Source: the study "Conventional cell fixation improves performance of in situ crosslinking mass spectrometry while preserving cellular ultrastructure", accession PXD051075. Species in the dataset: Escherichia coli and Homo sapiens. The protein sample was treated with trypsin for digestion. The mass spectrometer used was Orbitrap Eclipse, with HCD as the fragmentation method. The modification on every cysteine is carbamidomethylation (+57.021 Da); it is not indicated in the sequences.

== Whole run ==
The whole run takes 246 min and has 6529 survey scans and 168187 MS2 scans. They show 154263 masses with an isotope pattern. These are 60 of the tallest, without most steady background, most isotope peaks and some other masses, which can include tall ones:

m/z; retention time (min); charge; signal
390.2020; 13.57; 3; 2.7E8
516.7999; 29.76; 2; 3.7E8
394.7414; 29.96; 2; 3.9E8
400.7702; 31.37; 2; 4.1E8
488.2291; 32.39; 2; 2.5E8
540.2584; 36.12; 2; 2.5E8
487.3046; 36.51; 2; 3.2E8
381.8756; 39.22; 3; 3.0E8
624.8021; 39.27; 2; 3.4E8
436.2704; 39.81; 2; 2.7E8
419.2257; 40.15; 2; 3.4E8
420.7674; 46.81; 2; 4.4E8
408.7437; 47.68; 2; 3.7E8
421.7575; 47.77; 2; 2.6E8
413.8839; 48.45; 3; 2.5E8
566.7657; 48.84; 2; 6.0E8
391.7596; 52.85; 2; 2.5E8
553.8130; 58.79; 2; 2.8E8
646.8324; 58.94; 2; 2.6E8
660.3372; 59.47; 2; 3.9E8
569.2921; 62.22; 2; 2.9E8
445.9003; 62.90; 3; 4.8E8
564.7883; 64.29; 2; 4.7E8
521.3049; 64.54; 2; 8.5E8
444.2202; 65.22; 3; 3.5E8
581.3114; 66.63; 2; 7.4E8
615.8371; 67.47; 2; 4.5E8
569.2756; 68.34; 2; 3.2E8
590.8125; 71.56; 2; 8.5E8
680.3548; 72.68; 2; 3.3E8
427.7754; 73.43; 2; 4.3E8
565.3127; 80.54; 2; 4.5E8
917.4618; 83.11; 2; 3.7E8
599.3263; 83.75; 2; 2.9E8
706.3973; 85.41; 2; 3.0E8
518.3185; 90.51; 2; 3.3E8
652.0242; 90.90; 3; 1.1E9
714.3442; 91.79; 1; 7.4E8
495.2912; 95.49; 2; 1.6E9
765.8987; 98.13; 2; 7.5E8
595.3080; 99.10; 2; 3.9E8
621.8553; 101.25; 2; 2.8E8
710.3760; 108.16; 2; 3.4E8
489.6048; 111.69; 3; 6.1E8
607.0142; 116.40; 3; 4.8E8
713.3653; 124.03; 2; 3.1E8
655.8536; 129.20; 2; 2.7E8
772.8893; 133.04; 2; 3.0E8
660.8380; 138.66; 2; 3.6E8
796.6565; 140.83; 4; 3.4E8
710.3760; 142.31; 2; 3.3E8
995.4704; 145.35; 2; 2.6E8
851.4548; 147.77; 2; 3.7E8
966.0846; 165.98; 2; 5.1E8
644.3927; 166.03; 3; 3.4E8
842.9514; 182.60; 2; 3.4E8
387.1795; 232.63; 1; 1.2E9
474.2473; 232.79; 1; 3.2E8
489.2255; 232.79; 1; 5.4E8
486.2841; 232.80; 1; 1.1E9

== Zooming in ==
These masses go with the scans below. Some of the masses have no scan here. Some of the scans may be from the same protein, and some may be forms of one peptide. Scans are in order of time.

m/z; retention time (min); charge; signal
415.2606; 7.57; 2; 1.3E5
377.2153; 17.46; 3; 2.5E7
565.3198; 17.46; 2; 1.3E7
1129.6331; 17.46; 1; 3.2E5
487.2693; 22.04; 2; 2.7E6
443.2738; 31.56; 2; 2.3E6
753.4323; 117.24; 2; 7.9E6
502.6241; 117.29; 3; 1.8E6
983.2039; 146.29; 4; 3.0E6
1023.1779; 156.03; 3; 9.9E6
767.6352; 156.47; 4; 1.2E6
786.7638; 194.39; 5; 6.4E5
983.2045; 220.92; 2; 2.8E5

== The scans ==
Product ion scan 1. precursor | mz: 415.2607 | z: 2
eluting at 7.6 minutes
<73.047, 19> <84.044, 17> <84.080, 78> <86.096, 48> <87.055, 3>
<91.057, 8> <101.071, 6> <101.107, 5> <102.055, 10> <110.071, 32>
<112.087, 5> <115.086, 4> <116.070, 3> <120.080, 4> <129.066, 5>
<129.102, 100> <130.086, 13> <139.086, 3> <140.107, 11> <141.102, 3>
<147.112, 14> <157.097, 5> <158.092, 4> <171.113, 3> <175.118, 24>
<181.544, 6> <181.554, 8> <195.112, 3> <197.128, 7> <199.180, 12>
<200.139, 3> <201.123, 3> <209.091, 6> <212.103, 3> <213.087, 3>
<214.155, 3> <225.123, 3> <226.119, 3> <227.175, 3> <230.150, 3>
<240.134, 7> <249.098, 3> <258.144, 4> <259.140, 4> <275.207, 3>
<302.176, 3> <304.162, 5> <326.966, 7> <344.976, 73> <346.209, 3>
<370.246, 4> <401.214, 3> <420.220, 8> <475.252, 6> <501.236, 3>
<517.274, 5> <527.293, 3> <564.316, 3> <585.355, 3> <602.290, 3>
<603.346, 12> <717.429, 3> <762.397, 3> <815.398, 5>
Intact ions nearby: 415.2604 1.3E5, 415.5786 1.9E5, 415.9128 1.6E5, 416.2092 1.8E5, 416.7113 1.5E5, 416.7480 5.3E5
Annotation: imm. E-H2O 84.044; imm. K-NH3 84.080; imm. L/I 86.096; imm. K 101.107; imm. E 102.055; y1-H2O 129.102; y1-NH3 130.086; y1 147.112; a2 199.180; b2 227.175; y3-NH3 258.144; y6++ 302.176; y4 346.209; y5 475.252; y6 603.346
Peptide: LIKEAAGK (strong)
From: Aldehyde dehydrogenase 1A1 (ALDH1A1, P00352)

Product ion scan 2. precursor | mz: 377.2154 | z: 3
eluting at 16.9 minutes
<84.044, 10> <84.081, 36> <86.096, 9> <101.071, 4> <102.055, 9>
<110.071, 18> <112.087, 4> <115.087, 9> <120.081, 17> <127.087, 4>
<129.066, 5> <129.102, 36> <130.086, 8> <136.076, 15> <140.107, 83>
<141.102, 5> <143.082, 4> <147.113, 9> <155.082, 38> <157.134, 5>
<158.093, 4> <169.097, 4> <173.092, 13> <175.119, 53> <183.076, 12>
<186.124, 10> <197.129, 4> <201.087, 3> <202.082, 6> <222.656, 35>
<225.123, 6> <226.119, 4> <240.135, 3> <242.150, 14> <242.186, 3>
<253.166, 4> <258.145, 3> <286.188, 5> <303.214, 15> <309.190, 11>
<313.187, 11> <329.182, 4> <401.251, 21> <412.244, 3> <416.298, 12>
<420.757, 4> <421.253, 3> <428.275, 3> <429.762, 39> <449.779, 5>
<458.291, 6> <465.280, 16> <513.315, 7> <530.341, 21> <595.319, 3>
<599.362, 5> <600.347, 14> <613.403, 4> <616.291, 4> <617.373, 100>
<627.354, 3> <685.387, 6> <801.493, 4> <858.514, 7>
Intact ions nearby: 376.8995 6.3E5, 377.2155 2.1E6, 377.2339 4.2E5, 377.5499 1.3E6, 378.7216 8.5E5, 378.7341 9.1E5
Annotation: imm. E-H2O 84.044; imm. K-NH3 84.081; imm. L/I 86.096; int(AG-CO) 101.071; a1 102.055; imm. R-NH3 112.087; int(AA-CO) 115.087; int(AG) 129.066; int(AA) 143.082; y1-NH3 158.093; a2 173.092; y1 175.119; b2-H2O 183.076; b2 201.087; int(SN) 202.082; int(GK(+56.03)) 242.150; int(LK) 242.186; y2-NH3 286.188; y2 303.214; y5++ 309.190; int(AGK(+56.03)) 313.187; int(GK(+56.03)S) 329.182; y6++ 401.251; y3 416.298; y7-H2O++ 420.757; y7-NH3++ 421.253; y7++ 429.762; y8++ 465.280; y4-NH3 513.315; y4 530.341; y5-H2O 599.362; y5-NH3 600.347; y5 617.373; y6 801.493; y7 858.514
Peptide: EAAGK(+56.03)SNLKR (strong)
From: Aldehyde dehydrogenase 1A1 (ALDH1A1, P00352)

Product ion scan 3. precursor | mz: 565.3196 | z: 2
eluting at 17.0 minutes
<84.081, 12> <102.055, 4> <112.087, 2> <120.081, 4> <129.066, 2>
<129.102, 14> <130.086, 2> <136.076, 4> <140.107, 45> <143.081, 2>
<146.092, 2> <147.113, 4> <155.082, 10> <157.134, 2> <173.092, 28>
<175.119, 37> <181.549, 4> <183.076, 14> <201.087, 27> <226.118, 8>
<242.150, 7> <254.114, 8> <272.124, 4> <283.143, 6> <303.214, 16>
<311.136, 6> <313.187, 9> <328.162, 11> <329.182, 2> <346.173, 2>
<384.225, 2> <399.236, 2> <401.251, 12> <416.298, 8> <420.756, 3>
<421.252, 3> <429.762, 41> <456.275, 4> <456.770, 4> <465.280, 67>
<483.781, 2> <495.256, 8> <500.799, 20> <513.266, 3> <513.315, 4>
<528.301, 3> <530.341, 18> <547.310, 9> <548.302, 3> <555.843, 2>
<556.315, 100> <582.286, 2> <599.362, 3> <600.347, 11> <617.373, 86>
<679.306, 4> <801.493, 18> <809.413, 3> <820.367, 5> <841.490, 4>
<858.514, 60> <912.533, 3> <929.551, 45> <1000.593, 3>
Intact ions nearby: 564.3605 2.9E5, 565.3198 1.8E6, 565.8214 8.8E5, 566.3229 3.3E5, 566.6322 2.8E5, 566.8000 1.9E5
Same neutral mass as scan 2, at another charge and at about the same time. Recurring here: that scan's y3, y4, y5, y6, y6++, y7, y7++ and y8++.
Annotation: imm. K-NH3 84.081; a1 102.055; imm. R-NH3 112.087; int(AG) 129.066; int(AA) 143.081; a2 173.092; y1 175.119; b2-H2O 183.076; b2 201.087; int(GK(+56.03)) 242.150; b3-H2O 254.114; b3 272.124; y2 303.214; b4-H2O 311.136; int(AGK(+56.03)) 313.187; int(GK(+56.03)S) 329.182; int(AAGK(+56.03)) 384.225; y6++ 401.251; y3 416.298; y7-H2O++ 420.756; y7-NH3++ 421.252; y7++ 429.762; y8-H2O++ 456.275; y8-NH3++ 456.770; y8++ 465.280; b5-H2O 495.256; y9++ 500.799; b5 513.266; y4-NH3 513.315; y4 530.341; parent-H2O++ 556.315; b6-H2O 582.286; y5-H2O 599.362; y5-NH3 600.347; y5 617.373; y6 801.493; b8-H2O 809.413; y7-NH3 841.490; y7 858.514; y8-NH3 912.533; y8 929.551; y9 1000.593
Peptide: EAAGK(+56.03)SNLKR (strong)
From: Aldehyde dehydrogenase 1A1 (ALDH1A1, P00352)

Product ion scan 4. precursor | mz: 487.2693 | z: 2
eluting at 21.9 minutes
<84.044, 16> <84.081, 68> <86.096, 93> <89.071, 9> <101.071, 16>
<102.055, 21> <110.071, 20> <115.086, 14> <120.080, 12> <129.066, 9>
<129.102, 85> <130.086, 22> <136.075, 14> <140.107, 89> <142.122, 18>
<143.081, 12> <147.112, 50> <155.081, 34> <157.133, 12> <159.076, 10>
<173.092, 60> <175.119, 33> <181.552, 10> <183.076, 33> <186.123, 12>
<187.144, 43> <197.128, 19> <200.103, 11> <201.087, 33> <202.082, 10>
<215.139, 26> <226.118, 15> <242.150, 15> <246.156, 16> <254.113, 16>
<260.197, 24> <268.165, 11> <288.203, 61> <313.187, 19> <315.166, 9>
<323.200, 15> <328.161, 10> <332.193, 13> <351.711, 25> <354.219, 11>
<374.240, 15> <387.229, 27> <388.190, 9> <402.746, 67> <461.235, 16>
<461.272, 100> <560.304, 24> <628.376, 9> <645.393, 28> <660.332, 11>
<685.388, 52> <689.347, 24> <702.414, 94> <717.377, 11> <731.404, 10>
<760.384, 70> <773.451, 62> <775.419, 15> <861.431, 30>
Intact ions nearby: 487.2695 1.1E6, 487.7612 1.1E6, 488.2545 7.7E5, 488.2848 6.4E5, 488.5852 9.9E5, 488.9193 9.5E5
Relative to scan 2, this peptide measures about 156.10 Da lighter. Shared peaks include that scan's b2. Moved by the same mass: scan 2's y2 to 147.112 (y1 here), y3 to 260.197 (y2 here), y4 to 374.240 (y3 here), y5 to 461.272 (y4 here), y6 to 645.393 (y5 here).
Annotation: imm. E-H2O 84.044; imm. K-NH3 84.081; imm. L/I 86.096; int(AG-CO) 101.071; a1 102.055; int(AA-CO) 115.086; int(AG) 129.066; y1-H2O 129.102; y1-NH3 130.086; int(AA) 143.081; y1 147.112; a2 173.092; b2-H2O 183.076; int(AAG) 200.103; b2 201.087; int(SN) 202.082; int(GK(+56.03)) 242.150; b3-H2O 254.113; y2 260.197; int(AGK(+56.03)) 313.187; int(SNL) 315.166; y5++ 323.200; y6++ 351.711; y3 374.240; y7++ 387.229; y4 461.272; y5 645.393; y6-NH3 685.388; y6 702.414; y7 773.451
Peptide: EAAGK(+56.03)SNLK (strong)
From: Aldehyde dehydrogenase 1A1 (ALDH1A1, P00352)

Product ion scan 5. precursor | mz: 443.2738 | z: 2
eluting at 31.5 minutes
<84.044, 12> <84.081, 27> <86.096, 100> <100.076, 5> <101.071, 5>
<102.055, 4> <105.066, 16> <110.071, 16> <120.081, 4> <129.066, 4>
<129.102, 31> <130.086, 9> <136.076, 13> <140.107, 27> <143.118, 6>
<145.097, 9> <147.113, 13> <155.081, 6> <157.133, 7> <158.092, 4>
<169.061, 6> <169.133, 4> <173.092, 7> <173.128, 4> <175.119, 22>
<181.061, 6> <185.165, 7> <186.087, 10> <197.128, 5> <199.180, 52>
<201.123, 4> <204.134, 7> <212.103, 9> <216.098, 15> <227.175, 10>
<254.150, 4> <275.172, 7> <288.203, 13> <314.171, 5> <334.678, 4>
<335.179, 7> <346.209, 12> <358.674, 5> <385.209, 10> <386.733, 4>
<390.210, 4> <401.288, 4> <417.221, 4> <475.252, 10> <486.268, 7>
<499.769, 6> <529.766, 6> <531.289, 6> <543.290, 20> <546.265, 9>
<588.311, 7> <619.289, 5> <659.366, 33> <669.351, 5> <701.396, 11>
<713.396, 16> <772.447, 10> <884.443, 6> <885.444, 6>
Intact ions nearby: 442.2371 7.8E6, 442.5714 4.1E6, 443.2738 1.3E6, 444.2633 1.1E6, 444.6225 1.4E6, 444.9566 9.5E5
Compared with scan 1, the neutral mass is about 56.03 Da heavier. The peaks in common include scan 1's b2, y1, y4 and y5. Shifted by that mass: scan 1's y6 to 659.366.
Annotation: imm. E-H2O 84.044; imm. K-NH3 84.081; imm. L/I 86.096; imm. E 102.055; y1-H2O 129.102; y1-NH3 130.086; y1 147.113; a2 199.180; y2 204.134; b2 227.175; y3 275.172; y4 346.209; int(K(+56.03)EA) 385.209; y7++ 386.733; y5 475.252; y6 659.366
Peptide: LIK(+56.03)EAAGK (strong)
From: Aldehyde dehydrogenase 1A1 (ALDH1A1, P00352)

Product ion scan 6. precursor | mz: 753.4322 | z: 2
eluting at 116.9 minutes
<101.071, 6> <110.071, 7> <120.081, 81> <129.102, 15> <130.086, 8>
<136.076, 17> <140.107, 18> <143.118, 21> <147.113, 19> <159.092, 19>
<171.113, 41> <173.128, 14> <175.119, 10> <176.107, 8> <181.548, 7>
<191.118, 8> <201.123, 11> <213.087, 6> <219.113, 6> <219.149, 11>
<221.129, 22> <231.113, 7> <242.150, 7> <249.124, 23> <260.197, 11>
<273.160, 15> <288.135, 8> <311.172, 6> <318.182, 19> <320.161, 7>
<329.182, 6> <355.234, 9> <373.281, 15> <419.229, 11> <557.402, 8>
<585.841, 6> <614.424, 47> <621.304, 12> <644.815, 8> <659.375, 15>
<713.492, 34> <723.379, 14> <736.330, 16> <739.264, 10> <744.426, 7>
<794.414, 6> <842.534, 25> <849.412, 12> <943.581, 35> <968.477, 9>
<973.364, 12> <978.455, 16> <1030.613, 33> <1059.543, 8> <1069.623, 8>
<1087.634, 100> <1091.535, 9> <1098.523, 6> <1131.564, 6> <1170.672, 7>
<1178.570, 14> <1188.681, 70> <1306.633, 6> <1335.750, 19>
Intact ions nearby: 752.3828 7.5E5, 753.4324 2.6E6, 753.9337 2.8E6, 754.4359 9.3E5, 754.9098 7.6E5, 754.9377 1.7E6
Annotation: imm. F 120.081; y1-H2O 129.102; y1-NH3 130.086; a2 143.118; y1 147.113; b2 171.113; int(AF-CO) 191.118; int(AF) 219.113; int(FT-CO) 221.129; int(FT-H2O) 231.113; int(GK(+56.03)) 242.150; int(FT) 249.124; y2 260.197; b3 318.182; int(AFT) 320.161; int(GK(+56.03)L) 355.234; y3 373.281; b4 419.229; y4 557.402; y11-H2O++ 585.841; y5 614.424; y12-H2O++ 659.375; y6 713.492; parent-H2O++ 744.426; y7 842.534; y8 943.581; y9 1030.613; y10-H2O 1069.623; y10 1087.634; y11-H2O 1170.672; y11 1188.681; y12 1335.750
Peptide: VAFTGSTEVGK(+56.03)LIK (strong)
From: Aldehyde dehydrogenase 1A1 (ALDH1A1, P00352)

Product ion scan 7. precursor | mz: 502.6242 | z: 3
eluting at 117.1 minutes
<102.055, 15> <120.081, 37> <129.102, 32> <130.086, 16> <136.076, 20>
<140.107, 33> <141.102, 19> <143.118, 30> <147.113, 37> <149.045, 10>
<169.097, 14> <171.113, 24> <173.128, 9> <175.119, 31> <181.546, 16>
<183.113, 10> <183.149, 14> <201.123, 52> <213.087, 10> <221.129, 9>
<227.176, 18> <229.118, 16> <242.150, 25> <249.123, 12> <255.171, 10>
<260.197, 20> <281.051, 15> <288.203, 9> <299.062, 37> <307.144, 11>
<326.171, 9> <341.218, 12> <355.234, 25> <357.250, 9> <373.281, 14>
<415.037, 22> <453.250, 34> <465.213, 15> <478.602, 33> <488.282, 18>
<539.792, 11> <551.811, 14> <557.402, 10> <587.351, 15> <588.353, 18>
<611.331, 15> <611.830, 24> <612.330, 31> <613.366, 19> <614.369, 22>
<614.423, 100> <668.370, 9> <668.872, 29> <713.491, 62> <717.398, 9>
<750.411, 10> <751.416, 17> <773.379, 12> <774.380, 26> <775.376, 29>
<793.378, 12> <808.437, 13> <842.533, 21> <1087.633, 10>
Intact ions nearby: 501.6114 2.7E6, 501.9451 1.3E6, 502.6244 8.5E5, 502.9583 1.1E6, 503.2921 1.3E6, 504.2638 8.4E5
The same neutral mass as scan 6, at another charge and at about the same time. Recurring here: scan 6's y1, y2, y3, y4, y5, y6, y7 and y10.
Annotation: imm. E 102.055; imm. F 120.081; y1-H2O 129.102; y1-NH3 130.086; a2 143.118; y1 147.113; b2 171.113; y2 260.197; int(VGK(+56.03)) 341.218; int(GK(+56.03)L) 355.234; y6++ 357.250; y3 373.281; y4 557.402; y5 614.423; y6 713.491; b8 793.378; y7 842.533; y10 1087.633
Peptide: VAFTGSTEVGK(+56.03)LIK (strong)
From: Aldehyde dehydrogenase 1A1 (ALDH1A1, P00352)

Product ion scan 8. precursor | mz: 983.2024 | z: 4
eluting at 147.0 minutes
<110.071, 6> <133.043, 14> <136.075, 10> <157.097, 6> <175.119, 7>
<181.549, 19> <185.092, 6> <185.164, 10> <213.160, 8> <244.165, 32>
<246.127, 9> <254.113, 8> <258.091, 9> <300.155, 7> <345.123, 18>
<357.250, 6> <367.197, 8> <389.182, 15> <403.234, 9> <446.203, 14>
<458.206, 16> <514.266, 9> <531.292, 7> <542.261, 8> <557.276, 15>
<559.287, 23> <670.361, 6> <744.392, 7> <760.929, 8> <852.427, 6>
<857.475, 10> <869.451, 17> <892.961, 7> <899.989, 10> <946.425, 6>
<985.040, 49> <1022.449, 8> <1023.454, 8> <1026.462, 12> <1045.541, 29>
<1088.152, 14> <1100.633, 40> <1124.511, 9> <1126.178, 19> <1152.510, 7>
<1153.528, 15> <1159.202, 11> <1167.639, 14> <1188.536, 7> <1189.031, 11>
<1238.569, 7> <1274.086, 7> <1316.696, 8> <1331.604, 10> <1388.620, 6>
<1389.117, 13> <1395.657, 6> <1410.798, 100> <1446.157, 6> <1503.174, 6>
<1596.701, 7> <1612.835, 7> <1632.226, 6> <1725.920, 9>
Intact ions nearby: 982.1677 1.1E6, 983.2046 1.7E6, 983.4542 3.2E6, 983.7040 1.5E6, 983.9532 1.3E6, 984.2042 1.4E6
Annotation: imm. H 110.071; imm. C(cam) 133.043; imm. Y 136.075; a2 157.097; y1 175.119; b2 185.092; b3 345.123; b4 458.206; b5 557.276; b6 670.361; y16++ 946.425; y9 1022.449; y9 13C 1023.454; y20++ 1188.536; y20++ 13C 1189.031; b26-NH3++ 1446.157
Peptide: SPCIVLADADLDNAVEFAHHGVFYHQ(+0.98)GQCCIAASR (weak); SPCIVLADADLDN(+0.98)AVEFAHHGVFYHQGQCCIAASR (very weak); SPCIVLADADLDNAVEFAHHGVFYHQGQCCIAASR picked at isotope +1 (very weak)
From: Aldehyde dehydrogenase 1A1 (ALDH1A1, P00352), if the peptide is right

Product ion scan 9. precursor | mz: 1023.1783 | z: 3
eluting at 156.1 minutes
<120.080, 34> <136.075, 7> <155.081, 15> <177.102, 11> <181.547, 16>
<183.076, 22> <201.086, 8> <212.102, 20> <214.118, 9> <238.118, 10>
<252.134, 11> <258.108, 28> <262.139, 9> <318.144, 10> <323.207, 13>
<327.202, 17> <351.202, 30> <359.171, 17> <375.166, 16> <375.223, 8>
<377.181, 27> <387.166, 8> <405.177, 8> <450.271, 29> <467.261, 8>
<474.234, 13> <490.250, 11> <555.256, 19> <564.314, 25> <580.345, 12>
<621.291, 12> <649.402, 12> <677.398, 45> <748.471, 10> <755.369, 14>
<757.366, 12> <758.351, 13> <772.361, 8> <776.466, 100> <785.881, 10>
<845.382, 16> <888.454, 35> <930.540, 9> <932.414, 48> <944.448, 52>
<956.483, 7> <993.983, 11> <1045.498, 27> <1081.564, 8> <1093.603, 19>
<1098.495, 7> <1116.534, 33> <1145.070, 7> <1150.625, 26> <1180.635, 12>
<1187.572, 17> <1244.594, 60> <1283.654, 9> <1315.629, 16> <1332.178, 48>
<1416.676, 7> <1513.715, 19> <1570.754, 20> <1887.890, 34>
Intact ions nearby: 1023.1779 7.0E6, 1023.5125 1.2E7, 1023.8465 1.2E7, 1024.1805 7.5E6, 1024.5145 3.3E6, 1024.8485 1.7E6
Annotation: imm. F 120.080; imm. Y 136.075; int(PG) 155.081; b2-H2O 183.076; b2 201.086; int(VN) 214.118; int(PPG) 252.134; b3 258.108; y2 262.139; int(PGY) 318.144; int(VNI) 327.202; int(PPGV) 351.202; int(PGYG) 375.166; y3 375.223; a4 377.181; b4-H2O 387.166; b4 405.177; int(PPGVV) 450.271; int(PGVVN) 467.261; y4 490.250; int(PPGVVN) 564.314; int(PGVVNI) 580.345; y5 621.291; b8 755.369; y15++ 757.366; y6 758.351; y16++ 785.881; y7 845.382; y8 932.414; y19++ 944.448; y29+++ 956.483; y20++ 993.983; y9 1045.498; b11 1081.564; y10 1116.534; b12 1180.635; y11 1187.572; y12 1244.594; y26++ 1283.654; y13 1315.629; y27++ 1332.178; y14 1416.676; y16 1570.754; y19 1887.890
Peptide: EAGFPPGVVNIVPGYGPTAGAAISSHMDIDK (very strong)
From: Aldehyde dehydrogenase 1A1 (ALDH1A1, P00352)

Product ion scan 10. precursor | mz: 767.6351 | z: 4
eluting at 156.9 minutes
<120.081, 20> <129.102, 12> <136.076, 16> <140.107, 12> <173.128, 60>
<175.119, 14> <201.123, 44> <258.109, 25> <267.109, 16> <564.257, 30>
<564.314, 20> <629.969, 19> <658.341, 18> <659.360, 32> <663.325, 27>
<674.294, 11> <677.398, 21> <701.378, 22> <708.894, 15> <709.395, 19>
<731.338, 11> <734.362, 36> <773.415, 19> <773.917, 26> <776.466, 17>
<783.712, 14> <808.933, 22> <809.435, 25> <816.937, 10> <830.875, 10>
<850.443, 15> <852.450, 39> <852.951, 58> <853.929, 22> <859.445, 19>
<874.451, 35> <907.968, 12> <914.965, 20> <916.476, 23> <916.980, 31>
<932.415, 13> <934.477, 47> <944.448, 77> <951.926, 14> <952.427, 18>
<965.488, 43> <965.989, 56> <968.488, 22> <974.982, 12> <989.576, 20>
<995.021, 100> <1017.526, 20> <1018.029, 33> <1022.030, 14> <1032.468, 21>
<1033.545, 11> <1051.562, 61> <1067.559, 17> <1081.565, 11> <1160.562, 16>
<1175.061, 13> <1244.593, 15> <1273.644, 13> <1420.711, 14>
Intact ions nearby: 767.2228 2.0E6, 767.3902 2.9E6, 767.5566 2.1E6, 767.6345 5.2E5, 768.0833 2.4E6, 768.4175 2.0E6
The same neutral mass as scan 9, at another charge. Shared peaks include that scan's b3, b11, y8, y12 and y19++.
Annotation: imm. F 120.081; y1-H2O 129.102; imm. Y 136.076; b3 258.109; y19+++ 629.969; y8 932.415; y19++ 944.448; b10 968.488; b11 1081.565; y12 1244.593
Peptide: EAGFPPGVVNIVPGYGPTAGAAISSHMDIDK (weak)
From: Aldehyde dehydrogenase 1A1 (ALDH1A1, P00352), if the peptide is right
Apparently also in the isolation window: EHPDRFIECYIAEQNMVSIAVGCATR (4+), giving y1 175.119; b2 267.109; y5 564.257; y6 663.325; y7 734.362; y9 934.477; y10 1033.545

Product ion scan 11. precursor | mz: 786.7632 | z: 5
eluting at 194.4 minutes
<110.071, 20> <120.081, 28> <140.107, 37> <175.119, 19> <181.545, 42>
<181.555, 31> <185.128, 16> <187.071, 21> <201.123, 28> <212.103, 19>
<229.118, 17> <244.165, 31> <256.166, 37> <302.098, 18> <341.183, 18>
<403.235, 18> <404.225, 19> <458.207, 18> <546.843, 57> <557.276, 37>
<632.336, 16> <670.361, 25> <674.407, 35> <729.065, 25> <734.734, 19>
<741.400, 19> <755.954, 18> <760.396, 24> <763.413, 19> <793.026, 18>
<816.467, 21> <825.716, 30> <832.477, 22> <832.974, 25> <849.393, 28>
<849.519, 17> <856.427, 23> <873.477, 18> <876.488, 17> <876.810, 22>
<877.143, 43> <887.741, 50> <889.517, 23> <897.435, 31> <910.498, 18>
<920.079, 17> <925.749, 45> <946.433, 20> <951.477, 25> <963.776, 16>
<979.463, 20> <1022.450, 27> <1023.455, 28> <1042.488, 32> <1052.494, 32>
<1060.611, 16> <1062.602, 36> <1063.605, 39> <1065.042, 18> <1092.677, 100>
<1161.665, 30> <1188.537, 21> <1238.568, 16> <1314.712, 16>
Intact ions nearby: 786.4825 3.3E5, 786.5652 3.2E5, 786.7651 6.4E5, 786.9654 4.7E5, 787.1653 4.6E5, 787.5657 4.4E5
Annotation: imm. H 110.071; imm. F 120.081; y1 175.119; int(IAA) 256.166; int(DAD) 302.098; y4 404.225; b4 458.207; b5 557.276; b6 670.361; b7 741.400; y21+++ 825.716; y14++ 849.393; b8 856.427; y24+++ 925.749; y16++ 946.433; y9 1022.450; y9 13C 1023.455; b10 1042.488; y20++ 1188.537
Peptide: SPCIVLADADLDNAVEFAHHGVFYHQ(+0.98)GQCCIAASR (weak); SPCIVLADADLDN(+0.98)AVEFAHHGVFYHQGQCCIAASR (very weak); SPCIVLADADLDNAVEFAHHGVFYHQGQ(+0.98)CCIAASR (very weak); SPCIVLADADLDNAVEFAHHGVFYHQGQCCIAASR picked at isotope +1 (very weak)
From: Aldehyde dehydrogenase 1A1 (ALDH1A1, P00352)

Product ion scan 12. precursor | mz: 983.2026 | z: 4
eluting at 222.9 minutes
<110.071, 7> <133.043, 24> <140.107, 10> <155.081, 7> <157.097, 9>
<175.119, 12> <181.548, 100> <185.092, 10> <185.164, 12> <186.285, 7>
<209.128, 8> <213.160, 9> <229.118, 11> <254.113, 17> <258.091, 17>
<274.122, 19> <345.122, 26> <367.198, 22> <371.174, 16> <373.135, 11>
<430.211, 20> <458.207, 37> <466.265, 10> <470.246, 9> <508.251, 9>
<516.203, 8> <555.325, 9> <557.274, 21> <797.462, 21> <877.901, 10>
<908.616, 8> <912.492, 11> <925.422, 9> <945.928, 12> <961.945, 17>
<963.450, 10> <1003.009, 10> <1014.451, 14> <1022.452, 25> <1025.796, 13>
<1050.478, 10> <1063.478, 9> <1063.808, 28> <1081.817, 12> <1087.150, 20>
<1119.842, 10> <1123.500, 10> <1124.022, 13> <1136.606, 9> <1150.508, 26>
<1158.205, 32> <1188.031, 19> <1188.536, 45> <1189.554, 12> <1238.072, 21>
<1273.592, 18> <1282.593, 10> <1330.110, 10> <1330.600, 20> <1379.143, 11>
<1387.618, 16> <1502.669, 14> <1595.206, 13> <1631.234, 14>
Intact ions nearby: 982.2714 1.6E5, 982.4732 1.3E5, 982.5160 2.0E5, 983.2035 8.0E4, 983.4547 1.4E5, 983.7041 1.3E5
Annotation: imm. H 110.071; imm. C(cam) 133.043; a2 157.097; y1 175.119; b2 185.092; b3 345.122; int(PCI) 371.174; int(ADAD) 373.135; a4 430.211; b4 458.207; int(PCIV) 470.246; b5 557.274; y16++ 945.928; y25+++ 963.450; y17++ 1014.451; y9 1022.452; y28+++ 1063.808; y19++ 1123.500; y10 1150.508; y31+++ 1158.205; y20++ 1188.031; y20++ 13C 1188.536; y23++ 1330.600; y28++ 1595.206
Peptide: SPCIVLADADLDN(+0.98)AVEFAHHGVFYHQGQCCIAASR (very weak); SPCIVLADADLDNAVEFAHHGVFYHQGQCCIAASR picked at isotope +1 (very weak); SPCIVLADADLDNAVEFAHHGVFYHQ(+0.98)GQCCIAASR (very weak)
From: Aldehyde dehydrogenase 1A1 (ALDH1A1, P00352), if the peptide is right

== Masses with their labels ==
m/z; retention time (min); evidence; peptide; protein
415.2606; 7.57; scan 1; LIKEAAGK; ALDH1A1
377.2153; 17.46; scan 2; EAAGK(+56.03)SNLKR; ALDH1A1
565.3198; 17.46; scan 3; EAAGK(+56.03)SNLKR; ALDH1A1
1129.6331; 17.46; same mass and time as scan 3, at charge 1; EAAGK(+56.03)SNLKR; ALDH1A1
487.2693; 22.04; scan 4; EAAGK(+56.03)SNLK; ALDH1A1
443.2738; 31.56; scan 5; LIK(+56.03)EAAGK; ALDH1A1
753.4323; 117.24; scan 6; VAFTGSTEVGK(+56.03)LIK; ALDH1A1
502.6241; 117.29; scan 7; VAFTGSTEVGK(+56.03)LIK; ALDH1A1
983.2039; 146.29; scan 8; SPCIVLADADLDNAVEFAHHGVFYHQ(+0.98)GQCCIAASR (uncertain); ALDH1A1, if the peptide is right
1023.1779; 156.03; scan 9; EAGFPPGVVNIVPGYGPTAGAAISSHMDIDK; ALDH1A1
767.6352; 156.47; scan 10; EAGFPPGVVNIVPGYGPTAGAAISSHMDIDK (uncertain); ALDH1A1, if the peptide is right
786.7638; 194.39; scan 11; SPCIVLADADLDNAVEFAHHGVFYHQ(+0.98)GQCCIAASR (modification uncertain); ALDH1A1
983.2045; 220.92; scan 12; SPCIVLADADLDN(+0.98)AVEFAHHGVFYHQGQCCIAASR (only a guess); ALDH1A1, if the peptide is right

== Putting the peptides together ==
- Scans 1, 2, 3, 4, 5, 6, 7, 9 and 11: 6 peptides of Aldehyde dehydrogenase 1A1 (ALDH1A1, P00352). These scans cover residues 211-265 and 274-308 of its 501 residues. Scans 8, 10 and 12 may belong here too.